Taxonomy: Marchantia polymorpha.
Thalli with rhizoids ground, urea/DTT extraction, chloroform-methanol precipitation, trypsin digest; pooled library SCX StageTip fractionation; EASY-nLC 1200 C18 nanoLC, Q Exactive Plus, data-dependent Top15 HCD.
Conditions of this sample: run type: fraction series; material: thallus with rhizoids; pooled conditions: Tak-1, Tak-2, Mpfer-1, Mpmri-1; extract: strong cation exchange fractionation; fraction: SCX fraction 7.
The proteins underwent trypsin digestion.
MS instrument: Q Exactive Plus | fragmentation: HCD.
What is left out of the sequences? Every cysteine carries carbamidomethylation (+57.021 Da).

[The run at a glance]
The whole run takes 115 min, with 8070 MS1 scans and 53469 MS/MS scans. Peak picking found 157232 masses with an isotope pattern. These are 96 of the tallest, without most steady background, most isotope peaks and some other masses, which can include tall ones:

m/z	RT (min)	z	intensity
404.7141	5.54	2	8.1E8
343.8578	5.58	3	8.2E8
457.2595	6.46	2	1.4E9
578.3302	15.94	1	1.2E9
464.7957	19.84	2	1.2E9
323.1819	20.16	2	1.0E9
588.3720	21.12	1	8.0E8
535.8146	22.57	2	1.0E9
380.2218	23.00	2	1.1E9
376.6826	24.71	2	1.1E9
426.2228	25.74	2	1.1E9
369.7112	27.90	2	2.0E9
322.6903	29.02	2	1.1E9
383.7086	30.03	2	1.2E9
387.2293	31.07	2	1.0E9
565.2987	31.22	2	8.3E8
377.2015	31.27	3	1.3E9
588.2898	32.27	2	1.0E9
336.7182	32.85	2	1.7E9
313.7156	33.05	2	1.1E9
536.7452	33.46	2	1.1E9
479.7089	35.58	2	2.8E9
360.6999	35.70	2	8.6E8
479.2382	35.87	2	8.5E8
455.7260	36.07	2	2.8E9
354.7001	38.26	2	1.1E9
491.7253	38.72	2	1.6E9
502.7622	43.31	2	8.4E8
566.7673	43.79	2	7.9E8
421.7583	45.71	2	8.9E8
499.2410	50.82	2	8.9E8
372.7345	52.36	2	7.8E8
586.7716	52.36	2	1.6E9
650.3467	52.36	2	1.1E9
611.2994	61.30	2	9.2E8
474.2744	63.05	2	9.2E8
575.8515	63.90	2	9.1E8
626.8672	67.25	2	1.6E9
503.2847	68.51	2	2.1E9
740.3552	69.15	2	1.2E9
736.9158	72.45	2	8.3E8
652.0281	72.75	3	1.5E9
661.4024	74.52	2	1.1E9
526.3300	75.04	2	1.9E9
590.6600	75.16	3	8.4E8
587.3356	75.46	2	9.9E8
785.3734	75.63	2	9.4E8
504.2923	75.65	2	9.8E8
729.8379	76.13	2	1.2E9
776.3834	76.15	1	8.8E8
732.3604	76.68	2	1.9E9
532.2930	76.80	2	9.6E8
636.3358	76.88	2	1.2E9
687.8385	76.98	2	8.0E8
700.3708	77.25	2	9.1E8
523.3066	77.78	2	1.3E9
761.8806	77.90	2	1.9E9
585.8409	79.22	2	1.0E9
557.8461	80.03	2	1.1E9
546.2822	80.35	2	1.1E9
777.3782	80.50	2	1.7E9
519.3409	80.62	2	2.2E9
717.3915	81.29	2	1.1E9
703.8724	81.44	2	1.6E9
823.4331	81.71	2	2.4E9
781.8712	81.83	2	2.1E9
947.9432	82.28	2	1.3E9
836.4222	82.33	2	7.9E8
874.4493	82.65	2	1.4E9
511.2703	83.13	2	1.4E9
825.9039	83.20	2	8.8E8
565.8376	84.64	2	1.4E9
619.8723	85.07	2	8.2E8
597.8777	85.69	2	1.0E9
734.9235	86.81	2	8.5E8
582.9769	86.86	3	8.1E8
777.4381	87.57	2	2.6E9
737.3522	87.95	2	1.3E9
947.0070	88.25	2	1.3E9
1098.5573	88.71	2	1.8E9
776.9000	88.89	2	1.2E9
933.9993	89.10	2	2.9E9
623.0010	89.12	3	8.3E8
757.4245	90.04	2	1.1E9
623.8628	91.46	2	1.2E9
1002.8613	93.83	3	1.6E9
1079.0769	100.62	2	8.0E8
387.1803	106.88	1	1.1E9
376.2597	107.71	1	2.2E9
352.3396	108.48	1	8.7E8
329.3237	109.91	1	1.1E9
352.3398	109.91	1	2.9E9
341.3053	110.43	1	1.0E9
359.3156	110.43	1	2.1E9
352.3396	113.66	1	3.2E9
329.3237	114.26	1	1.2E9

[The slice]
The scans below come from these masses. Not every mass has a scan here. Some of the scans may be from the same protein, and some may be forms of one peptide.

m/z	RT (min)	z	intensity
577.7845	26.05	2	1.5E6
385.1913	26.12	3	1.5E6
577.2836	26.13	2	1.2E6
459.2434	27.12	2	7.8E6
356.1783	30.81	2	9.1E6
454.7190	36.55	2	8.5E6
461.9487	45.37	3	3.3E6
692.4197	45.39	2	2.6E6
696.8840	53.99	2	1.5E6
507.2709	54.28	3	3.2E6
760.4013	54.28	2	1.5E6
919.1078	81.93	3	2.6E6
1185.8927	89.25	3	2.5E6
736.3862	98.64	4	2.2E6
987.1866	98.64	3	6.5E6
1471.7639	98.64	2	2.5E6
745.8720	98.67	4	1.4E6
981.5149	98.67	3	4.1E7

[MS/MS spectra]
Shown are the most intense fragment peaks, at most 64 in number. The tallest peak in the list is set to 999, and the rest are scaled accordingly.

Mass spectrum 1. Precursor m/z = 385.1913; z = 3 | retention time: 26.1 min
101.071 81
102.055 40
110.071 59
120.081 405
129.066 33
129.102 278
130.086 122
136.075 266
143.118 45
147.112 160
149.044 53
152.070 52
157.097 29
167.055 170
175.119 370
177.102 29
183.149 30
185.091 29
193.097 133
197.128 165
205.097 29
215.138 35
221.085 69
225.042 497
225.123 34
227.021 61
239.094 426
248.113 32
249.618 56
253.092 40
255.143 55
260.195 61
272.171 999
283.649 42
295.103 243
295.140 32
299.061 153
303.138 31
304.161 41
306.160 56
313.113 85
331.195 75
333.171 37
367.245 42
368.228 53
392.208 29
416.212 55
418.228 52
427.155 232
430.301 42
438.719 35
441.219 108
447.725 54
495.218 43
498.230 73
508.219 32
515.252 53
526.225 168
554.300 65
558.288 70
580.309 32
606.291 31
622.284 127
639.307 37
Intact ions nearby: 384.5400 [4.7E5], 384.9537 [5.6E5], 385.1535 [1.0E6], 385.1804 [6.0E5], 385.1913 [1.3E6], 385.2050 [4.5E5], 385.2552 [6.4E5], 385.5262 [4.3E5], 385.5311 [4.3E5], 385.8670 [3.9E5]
Peptide matches:
* SSHDVLQDPR, 0.99
Source protein: PPIase cyclophilin-type domain-containing protein (AXG93_1835s1010, A0A176VLT3)
Identified fragments:
175.12: y1
272.17: y2
515.25: y4
427.16: b4
526.23: b5
639.31: b6
255.14: y2-17
498.23: y4-17
249.62: y4-17^2
306.16: y5-17^2
101.07: Imm-Q
110.07: Imm-H

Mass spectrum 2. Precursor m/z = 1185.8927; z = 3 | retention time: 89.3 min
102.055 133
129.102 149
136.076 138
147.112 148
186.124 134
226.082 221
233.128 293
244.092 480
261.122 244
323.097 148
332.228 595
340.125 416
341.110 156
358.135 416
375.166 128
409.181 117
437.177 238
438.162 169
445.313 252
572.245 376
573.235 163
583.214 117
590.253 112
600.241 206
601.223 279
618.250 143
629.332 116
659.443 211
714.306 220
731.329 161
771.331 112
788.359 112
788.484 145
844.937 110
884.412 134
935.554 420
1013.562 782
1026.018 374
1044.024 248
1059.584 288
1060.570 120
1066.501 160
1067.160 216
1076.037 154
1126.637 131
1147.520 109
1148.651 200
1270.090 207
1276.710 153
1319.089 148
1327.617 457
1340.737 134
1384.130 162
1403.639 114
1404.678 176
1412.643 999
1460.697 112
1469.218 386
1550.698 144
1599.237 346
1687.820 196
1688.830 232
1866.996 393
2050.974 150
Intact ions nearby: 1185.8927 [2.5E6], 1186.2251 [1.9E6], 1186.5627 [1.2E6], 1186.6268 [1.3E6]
Peptide matches:
* ENNPYLGIDCNDVGTNDMQQQNVFETLIGKK as its M+1 isotope, 0.99
Source protein: T-complex protein 1 subunit epsilon (AXG93_392s1240, A0A176WSJ9)
Identified fragments:
147.11: y1
332.23: y3
445.31: y4
659.44: y6
788.48: y7
935.55: y8
1148.65: y10
1276.71: y11
1026.02: y18^2
1270.09: y22^2
1327.62: y23^2
1384.13: y24^2
1412.64: y25^2
1469.22: y26^2
1599.24: y28^2
244.09: b2
358.14: b3
618.25: b5
731.33: b6
788.36: b7
129.10: y1-18
1319.09: y23-17^2
1403.64: y25-18^2
1460.70: y26-17^2
226.08: b2-18
340.13: b3-18
341.11: b3-17
437.18: b4-18
438.16: b4-17
600.24: b5-18
601.22: b5-17
714.31: b6-17
771.33: b7-17
884.41: b8-17
102.06: a1
590.25: a5
186.12: GK internal
233.13: PY-28 internal
261.12: PY internal
375.17: NPY internal
136.08: Imm-Y

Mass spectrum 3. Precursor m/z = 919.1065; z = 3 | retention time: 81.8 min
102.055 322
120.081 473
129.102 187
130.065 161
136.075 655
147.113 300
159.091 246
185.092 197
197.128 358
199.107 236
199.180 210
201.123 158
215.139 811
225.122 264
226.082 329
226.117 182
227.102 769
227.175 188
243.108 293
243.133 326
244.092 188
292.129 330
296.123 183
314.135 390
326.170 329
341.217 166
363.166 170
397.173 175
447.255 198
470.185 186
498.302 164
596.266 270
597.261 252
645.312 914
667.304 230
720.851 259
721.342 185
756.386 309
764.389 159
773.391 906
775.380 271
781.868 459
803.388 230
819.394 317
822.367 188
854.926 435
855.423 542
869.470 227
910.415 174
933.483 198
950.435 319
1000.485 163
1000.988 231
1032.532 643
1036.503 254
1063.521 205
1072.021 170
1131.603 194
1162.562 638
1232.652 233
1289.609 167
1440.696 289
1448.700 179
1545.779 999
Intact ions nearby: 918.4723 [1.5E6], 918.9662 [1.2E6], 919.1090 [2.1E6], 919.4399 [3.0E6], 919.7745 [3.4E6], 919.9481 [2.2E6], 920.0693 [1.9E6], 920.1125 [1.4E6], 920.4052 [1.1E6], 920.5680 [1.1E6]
Peptide matches:
* EIENQAASGFYPSETVYLEEHTLK, 0.99
Source protein: SMP domain-containing protein (AXG93_4010s1020, A0A176VJZ6)
Identified fragments:
147.11: y1
498.30: y4
756.39: y6
869.47: y7
1032.53: y8
1131.60: y9
1232.65: y10
1545.78: y13
773.39: y13^2
854.93: y14^2
1000.49: y17^2
243.13: b2
129.10: y1-18
764.39: y13-18^2
225.12: b2-18
596.27: b5-18
667.30: b6-18
102.06: a1
215.14: a2
185.09: PS internal
201.12: TV internal
226.08: EN-18 internal
243.11: NQ internal
244.09: EN internal
292.13: SGF internal
296.12: PSE-18 internal
314.14: PSE internal
363.17: ASGF internal
120.08: Imm-F
136.08: Imm-Y
855.42: y14^2 13C
1000.99: y17^2 13C

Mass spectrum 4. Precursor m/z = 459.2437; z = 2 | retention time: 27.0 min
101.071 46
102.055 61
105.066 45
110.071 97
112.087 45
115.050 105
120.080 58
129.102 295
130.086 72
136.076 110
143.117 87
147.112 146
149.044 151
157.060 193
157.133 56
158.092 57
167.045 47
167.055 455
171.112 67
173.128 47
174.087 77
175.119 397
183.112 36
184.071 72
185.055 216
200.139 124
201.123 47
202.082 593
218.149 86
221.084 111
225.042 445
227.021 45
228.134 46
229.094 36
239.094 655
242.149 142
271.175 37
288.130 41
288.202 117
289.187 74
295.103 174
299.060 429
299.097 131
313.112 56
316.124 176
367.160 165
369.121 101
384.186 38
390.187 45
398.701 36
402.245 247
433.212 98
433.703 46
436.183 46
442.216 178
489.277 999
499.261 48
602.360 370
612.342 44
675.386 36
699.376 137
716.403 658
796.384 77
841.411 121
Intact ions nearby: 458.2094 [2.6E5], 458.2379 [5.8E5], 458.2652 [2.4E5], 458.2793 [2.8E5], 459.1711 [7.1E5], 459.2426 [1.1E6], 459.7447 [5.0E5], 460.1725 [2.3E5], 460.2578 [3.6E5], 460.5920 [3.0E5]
Peptide matches:
* SNNLSNLR, 0.99
Source protein: Uncharacterized protein (AXG93_2351s1140, A0A176W7D0)
Identified fragments:
175.12: y1
288.20: y2
402.25: y3
489.28: y4
602.36: y5
716.40: y6
202.08: b2
316.12: b3
158.09: y1-17
271.18: y2-17
699.38: y6-17
184.07: b2-18
185.06: b2-17
299.10: b3-17
174.09: a2
288.13: a3
173.13: LS-28 internal
183.11: LS-18 internal
200.14: NL-28 internal
201.12: LS internal
228.13: NL internal
229.09: NN internal
112.09: Imm-R-17

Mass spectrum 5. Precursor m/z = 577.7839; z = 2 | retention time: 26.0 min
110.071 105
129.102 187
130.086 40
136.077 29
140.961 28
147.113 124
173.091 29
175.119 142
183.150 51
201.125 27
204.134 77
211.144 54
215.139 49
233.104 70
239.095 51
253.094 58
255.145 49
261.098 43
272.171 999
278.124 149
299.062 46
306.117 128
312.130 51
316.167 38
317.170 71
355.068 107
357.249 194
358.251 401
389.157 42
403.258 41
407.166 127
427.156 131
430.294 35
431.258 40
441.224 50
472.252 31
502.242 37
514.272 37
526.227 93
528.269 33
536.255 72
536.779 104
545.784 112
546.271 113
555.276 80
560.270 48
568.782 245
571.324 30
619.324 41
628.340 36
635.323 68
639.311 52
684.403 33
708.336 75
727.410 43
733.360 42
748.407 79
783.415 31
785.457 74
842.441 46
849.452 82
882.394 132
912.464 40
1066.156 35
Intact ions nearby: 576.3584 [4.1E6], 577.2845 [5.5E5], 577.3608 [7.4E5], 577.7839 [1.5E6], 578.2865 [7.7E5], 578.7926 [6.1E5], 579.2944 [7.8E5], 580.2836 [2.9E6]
Peptide matches:
* SSHDVLQDPR as its M+1 isotope, 0.99
Source protein: PPIase cyclophilin-type domain-containing protein (AXG93_1835s1010, A0A176VLT3)
Identified fragments:
175.12: y1
272.17: y2
628.34: y5
727.41: y6
842.44: y7
312.13: b3
427.16: b4
526.23: b5
639.31: b6
882.39: b8
255.15: y2-17
110.07: Imm-H

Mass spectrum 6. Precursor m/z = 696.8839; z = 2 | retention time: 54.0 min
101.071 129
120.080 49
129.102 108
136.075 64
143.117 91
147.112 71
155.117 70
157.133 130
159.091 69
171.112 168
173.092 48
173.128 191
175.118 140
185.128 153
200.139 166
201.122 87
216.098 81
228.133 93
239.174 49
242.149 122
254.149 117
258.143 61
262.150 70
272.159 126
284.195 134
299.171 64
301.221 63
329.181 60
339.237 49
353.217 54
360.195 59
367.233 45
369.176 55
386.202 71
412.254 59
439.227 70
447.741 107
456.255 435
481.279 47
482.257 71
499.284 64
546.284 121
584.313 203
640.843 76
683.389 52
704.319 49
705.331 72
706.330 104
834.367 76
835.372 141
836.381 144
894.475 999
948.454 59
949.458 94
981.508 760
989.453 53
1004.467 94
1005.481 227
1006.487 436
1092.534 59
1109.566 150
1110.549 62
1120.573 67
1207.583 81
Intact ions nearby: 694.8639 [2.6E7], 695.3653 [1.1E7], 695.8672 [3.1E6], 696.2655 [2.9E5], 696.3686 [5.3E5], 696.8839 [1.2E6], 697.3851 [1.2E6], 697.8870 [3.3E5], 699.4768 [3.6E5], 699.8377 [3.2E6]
Peptide matches:
* LGLQSPNVQPSPR, 0.99
Source protein: SMP domain-containing protein (AXG93_4010s1020, A0A176VJZ6)
Identified fragments:
175.12: y1
456.26: y4
584.31: y5
894.48: y8
447.74: y8^2
981.51: y9
1109.57: y10
171.11: b2
284.20: b3
412.25: b4
499.28: b5
439.23: y4-17
1092.53: y10-17
546.28: y10-18^2
481.28: b5-18
482.26: b5-17
143.12: a2
200.14: VQ-28 internal
216.10: QS internal
228.13: VQ internal
242.15: LQ internal
299.17: GLQ internal
329.18: LQS internal
386.20: GLQS internal
101.07: Imm-Q

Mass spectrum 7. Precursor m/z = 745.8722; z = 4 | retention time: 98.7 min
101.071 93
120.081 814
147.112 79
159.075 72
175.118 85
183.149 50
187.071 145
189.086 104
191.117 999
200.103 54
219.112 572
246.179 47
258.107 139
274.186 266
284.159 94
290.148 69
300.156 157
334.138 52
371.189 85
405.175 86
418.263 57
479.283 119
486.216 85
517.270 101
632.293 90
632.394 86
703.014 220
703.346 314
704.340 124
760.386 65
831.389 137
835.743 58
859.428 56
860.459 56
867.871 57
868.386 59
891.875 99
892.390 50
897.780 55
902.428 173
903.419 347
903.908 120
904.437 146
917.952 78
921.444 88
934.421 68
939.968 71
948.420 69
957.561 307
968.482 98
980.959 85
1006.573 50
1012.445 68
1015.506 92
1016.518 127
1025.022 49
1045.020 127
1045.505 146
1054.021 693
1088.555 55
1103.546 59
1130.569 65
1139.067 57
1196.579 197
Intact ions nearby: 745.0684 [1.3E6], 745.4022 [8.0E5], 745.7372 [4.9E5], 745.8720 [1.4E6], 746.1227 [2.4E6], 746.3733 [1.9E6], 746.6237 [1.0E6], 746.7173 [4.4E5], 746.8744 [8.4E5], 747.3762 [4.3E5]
Peptide matches:
* AFADALDAVPMALAENSGLQPIDTLTAVK and a calcium ion in place of two protons (+37.947 Da), position not fixed by the fragments, 0.40
* none of these, 0.60
Source protein: T-complex protein 1 subunit epsilon (AXG93_392s1240, A0A176WSJ9), if the peptide is right
Identified fragments:
147.11: y1
246.18: y2
418.26: y4
632.39: y6
957.56: y9
479.28: y9^2
939.97: y18^2
1054.02: y20^2
1103.55: y21^2
1139.07: y22^2
1196.58: y23^2
219.11: b2
290.15: b3
405.18: b4
1045.02: y20-18^2
1045.51: y20-17^2
1130.57: y22-17^2
191.12: a2
159.08: AD-28 internal
187.07: AD internal
258.11: ADA internal
300.16: DAL internal
334.14: FAD internal
371.19: ADAL internal
101.07: Imm-Q
120.08: Imm-F

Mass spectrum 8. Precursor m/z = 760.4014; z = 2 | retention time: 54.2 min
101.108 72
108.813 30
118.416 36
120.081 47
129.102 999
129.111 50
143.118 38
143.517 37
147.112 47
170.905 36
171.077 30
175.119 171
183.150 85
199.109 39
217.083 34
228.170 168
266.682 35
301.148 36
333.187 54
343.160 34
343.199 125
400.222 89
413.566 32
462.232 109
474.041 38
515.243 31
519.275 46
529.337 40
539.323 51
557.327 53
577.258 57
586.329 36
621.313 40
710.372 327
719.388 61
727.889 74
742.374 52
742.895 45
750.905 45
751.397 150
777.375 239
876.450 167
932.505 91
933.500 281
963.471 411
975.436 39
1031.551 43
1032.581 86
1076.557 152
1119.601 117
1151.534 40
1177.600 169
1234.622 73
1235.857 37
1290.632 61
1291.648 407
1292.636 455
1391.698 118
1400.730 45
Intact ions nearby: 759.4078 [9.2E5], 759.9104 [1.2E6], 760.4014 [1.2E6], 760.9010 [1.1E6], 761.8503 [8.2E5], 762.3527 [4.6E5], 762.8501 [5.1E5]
Peptide matches:
* KVDTLSVSIDESAR, 0.99
Source protein: FAD dependent oxidoreductase domain-containing protein (AXG93_3083s1100, A0A176VVB6)
Identified fragments:
175.12: y1
333.19: y3
462.23: y4
577.26: y5
777.38: y7
876.45: y8
963.47: y9
1076.56: y10
1177.60: y11
1292.64: y12
1391.70: y13
228.17: b2
343.20: b3
557.33: b5
539.32: b5-18
101.11: a1
529.34: a5
751.40: precursor-18^2
217.08: DT internal

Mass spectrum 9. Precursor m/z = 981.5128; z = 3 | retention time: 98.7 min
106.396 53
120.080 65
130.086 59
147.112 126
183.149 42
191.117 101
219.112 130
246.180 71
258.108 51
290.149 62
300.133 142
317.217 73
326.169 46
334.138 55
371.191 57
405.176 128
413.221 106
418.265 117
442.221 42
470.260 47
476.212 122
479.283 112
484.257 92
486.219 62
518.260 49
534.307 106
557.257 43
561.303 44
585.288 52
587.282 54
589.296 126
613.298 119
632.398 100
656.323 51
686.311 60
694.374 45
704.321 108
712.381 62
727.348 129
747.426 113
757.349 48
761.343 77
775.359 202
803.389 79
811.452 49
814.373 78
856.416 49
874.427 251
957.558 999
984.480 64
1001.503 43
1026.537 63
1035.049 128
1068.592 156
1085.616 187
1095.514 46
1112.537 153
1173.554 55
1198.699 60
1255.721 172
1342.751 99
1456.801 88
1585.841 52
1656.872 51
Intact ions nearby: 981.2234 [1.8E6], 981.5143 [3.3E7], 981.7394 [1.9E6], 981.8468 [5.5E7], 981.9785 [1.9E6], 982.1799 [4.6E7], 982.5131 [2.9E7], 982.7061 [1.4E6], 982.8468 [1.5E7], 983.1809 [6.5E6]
Peptide matches:
* AFADALDAVPMALAENSGLQPIDTLTAVK, 0.99
Source protein: T-complex protein 1 subunit epsilon (AXG93_392s1240, A0A176WSJ9)
Identified fragments:
147.11: y1
246.18: y2
317.22: y3
418.27: y4
632.40: y6
747.43: y7
957.56: y9
479.28: y9^2
1085.62: y10
1198.70: y11
1255.72: y12
1342.75: y13
1456.80: y14
1585.84: y15
1656.87: y16
1035.05: y20^2
219.11: b2
290.15: b3
405.18: b4
476.21: b5
589.30: b6
704.32: b7
775.36: b8
874.43: b9
1173.55: b12
130.09: y1-17
1068.59: y10-17
534.31: y10-18^2
1026.54: y20-17^2
686.31: b7-18
757.35: b8-18
856.42: b9-18
191.12: a2
561.30: a6
258.11: ADA internal
326.17: PID internal
334.14: FAD internal
371.19: ADAL internal
413.22: PMAL internal
484.26: PMALA internal
613.30: PMALAE internal
120.08: Imm-F

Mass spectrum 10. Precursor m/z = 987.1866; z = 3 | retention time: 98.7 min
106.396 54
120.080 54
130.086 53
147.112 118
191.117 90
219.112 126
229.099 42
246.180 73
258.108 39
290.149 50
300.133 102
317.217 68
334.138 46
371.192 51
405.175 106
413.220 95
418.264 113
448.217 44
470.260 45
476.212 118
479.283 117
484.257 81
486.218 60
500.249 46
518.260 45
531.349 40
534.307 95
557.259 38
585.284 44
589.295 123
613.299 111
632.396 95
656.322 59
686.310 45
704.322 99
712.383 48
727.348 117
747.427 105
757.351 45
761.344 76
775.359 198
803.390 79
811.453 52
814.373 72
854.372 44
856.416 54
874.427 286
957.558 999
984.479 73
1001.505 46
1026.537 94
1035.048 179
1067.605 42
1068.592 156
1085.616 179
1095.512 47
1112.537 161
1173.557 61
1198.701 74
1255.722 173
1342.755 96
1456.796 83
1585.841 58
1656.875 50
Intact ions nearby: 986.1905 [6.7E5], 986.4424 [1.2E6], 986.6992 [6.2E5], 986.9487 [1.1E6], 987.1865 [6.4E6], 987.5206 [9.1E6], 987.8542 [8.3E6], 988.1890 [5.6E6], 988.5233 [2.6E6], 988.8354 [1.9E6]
Peptide matches:
* AFADALDAVPM(ox)ALAENSGLQPIDTLTAVK as its M+1 isotope, 0.85
* none of these, 0.15
Source protein: T-complex protein 1 subunit epsilon (AXG93_392s1240, A0A176WSJ9)
Identified fragments:
147.11: y1
246.18: y2
317.22: y3
418.26: y4
531.35: y5
632.40: y6
747.43: y7
957.56: y9
479.28: y9^2
1085.62: y10
1198.70: y11
1255.72: y12
1342.76: y13
1456.80: y14
1585.84: y15
1656.88: y16
219.11: b2
290.15: b3
405.18: b4
476.21: b5
589.30: b6
704.32: b7
775.36: b8
874.43: b9
130.09: y1-17
1067.61: y10-18
1068.59: y10-17
534.31: y10-18^2
686.31: b7-18
757.35: b8-18
856.42: b9-18
191.12: a2
448.22: a5
258.11: ADA internal
334.14: FAD internal
371.19: ADAL internal
500.25: PM(ox)ALA internal
120.08: Imm-F

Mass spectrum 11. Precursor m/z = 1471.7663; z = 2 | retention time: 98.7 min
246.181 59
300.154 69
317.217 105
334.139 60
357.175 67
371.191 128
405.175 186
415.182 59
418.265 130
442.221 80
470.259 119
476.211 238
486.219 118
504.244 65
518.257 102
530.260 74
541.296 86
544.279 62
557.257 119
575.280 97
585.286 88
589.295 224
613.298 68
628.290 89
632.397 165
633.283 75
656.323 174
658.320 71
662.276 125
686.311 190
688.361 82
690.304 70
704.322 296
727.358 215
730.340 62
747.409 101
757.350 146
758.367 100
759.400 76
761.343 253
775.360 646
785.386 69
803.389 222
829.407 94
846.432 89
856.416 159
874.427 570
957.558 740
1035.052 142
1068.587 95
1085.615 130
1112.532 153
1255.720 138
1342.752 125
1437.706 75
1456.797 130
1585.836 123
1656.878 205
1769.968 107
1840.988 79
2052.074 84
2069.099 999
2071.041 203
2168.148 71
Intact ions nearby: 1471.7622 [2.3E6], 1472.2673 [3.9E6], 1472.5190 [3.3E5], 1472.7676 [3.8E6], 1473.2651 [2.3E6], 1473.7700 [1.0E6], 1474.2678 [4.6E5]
The same neutral mass as scan 9, in a different charge state and at about the same time. Shared peaks include that scan's y9, y10, y12, y13, y14, y15, y16 and y20^2.
Peptide matches:
* AFADALDAVPMALAENSGLQPIDTLTAVK, 0.99
Source protein: T-complex protein 1 subunit epsilon (AXG93_392s1240, A0A176WSJ9)
Identified fragments:
246.18: y2
317.22: y3
418.27: y4
632.40: y6
957.56: y9
1085.62: y10
1255.72: y12
1342.75: y13
1456.80: y14
1585.84: y15
1656.88: y16
1769.97: y17
1840.99: y18
2069.10: y20
1035.05: y20^2
2168.15: y21
405.18: b4
476.21: b5
589.30: b6
704.32: b7
775.36: b8
874.43: b9
1068.59: y10-17
2052.07: y20-17
686.31: b7-18
757.35: b8-18
856.42: b9-18
846.43: a9
300.15: DAL internal
334.14: FAD internal
371.19: ADAL internal
415.18: DALD internal
613.30: PMALAE internal

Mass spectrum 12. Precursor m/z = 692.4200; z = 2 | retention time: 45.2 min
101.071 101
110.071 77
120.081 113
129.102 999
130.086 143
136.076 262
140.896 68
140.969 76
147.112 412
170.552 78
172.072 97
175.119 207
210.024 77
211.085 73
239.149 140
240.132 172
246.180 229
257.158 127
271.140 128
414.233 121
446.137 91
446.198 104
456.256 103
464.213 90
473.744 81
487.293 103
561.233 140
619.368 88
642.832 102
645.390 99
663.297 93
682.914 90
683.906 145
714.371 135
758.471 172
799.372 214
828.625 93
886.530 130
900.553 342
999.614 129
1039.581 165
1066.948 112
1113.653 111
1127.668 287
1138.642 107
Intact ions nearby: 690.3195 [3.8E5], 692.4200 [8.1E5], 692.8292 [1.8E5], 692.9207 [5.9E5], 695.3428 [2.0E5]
Peptide matches:
* KQQIQLATQVVK, 0.99
Source protein: T-complex protein 1 subunit epsilon (AXG93_392s1240, A0A176WSJ9)
Identified fragments:
147.11: y1
246.18: y2
645.39: y6
758.47: y7
886.53: y8
999.61: y9
1127.67: y10
257.16: b2
1039.58: b9
1138.64: b10
619.37: b11^2
129.10: y1-18
130.09: y1-17
239.15: b2-18
240.13: b2-17
683.91: precursor-17^2
414.23: QLAT internal
101.07: Imm-Q

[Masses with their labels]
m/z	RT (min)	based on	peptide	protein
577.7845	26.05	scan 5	SSHDVLQDPR as its M+1 isotope	PPIase cyclophilin-type domain-containing protein (A0A176VLT3)
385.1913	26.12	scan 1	SSHDVLQDPR	PPIase cyclophilin-type domain-containing protein (A0A176VLT3)
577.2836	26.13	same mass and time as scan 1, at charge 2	SSHDVLQDPR	PPIase cyclophilin-type domain-containing protein (A0A176VLT3)
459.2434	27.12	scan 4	SNNLSNLR	Uncharacterized protein (A0A176W7D0)
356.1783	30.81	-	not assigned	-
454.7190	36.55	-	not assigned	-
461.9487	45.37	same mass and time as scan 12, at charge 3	KQQIQLATQVVK	T-complex protein 1 subunit epsilon (A0A176WSJ9)
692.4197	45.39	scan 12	KQQIQLATQVVK	T-complex protein 1 subunit epsilon (A0A176WSJ9)
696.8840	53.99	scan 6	LGLQSPNVQPSPR	SMP domain-containing protein (A0A176VJZ6)
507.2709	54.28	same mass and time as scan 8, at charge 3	KVDTLSVSIDESAR	FAD dependent oxidoreductase domain-containing protein (A0A176VVB6)
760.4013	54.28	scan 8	KVDTLSVSIDESAR	FAD dependent oxidoreductase domain-containing protein (A0A176VVB6)
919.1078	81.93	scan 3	EIENQAASGFYPSETVYLEEHTLK	SMP domain-containing protein (A0A176VJZ6)
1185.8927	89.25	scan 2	ENNPYLGIDCNDVGTNDMQQQNVFETLIGKK as its M+1 isotope	T-complex protein 1 subunit epsilon (A0A176WSJ9)
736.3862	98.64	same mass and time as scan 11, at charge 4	AFADALDAVPMALAENSGLQPIDTLTAVK	T-complex protein 1 subunit epsilon (A0A176WSJ9)
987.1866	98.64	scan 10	AFADALDAVPM(ox)ALAENSGLQPIDTLTAVK as its M+1 isotope	T-complex protein 1 subunit epsilon (A0A176WSJ9)
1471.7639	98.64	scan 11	AFADALDAVPMALAENSGLQPIDTLTAVK	T-complex protein 1 subunit epsilon (A0A176WSJ9)
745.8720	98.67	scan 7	AFADALDAVPMALAENSGLQPIDTLTAVK and a calcium ion in place of two protons (+37.947 Da), position not fixed by the fragments (only a guess)	T-complex protein 1 subunit epsilon (A0A176WSJ9), if the peptide is right
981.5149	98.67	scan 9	AFADALDAVPMALAENSGLQPIDTLTAVK	T-complex protein 1 subunit epsilon (A0A176WSJ9)

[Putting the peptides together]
- Scans 2, 9, 10, 11 and 12: 3 peptides of T-complex protein 1 subunit epsilon (AXG93_392s1240, A0A176WSJ9). These scans cover residues 446-474 and 480-521 of its 535 residues. Scan 7 may belong here too.
- Scans 3 and 6: 2 peptides of SMP domain-containing protein (AXG93_4010s1020, A0A176VJZ6). These scans cover residues 120-143 and 169-181 of its 202 residues.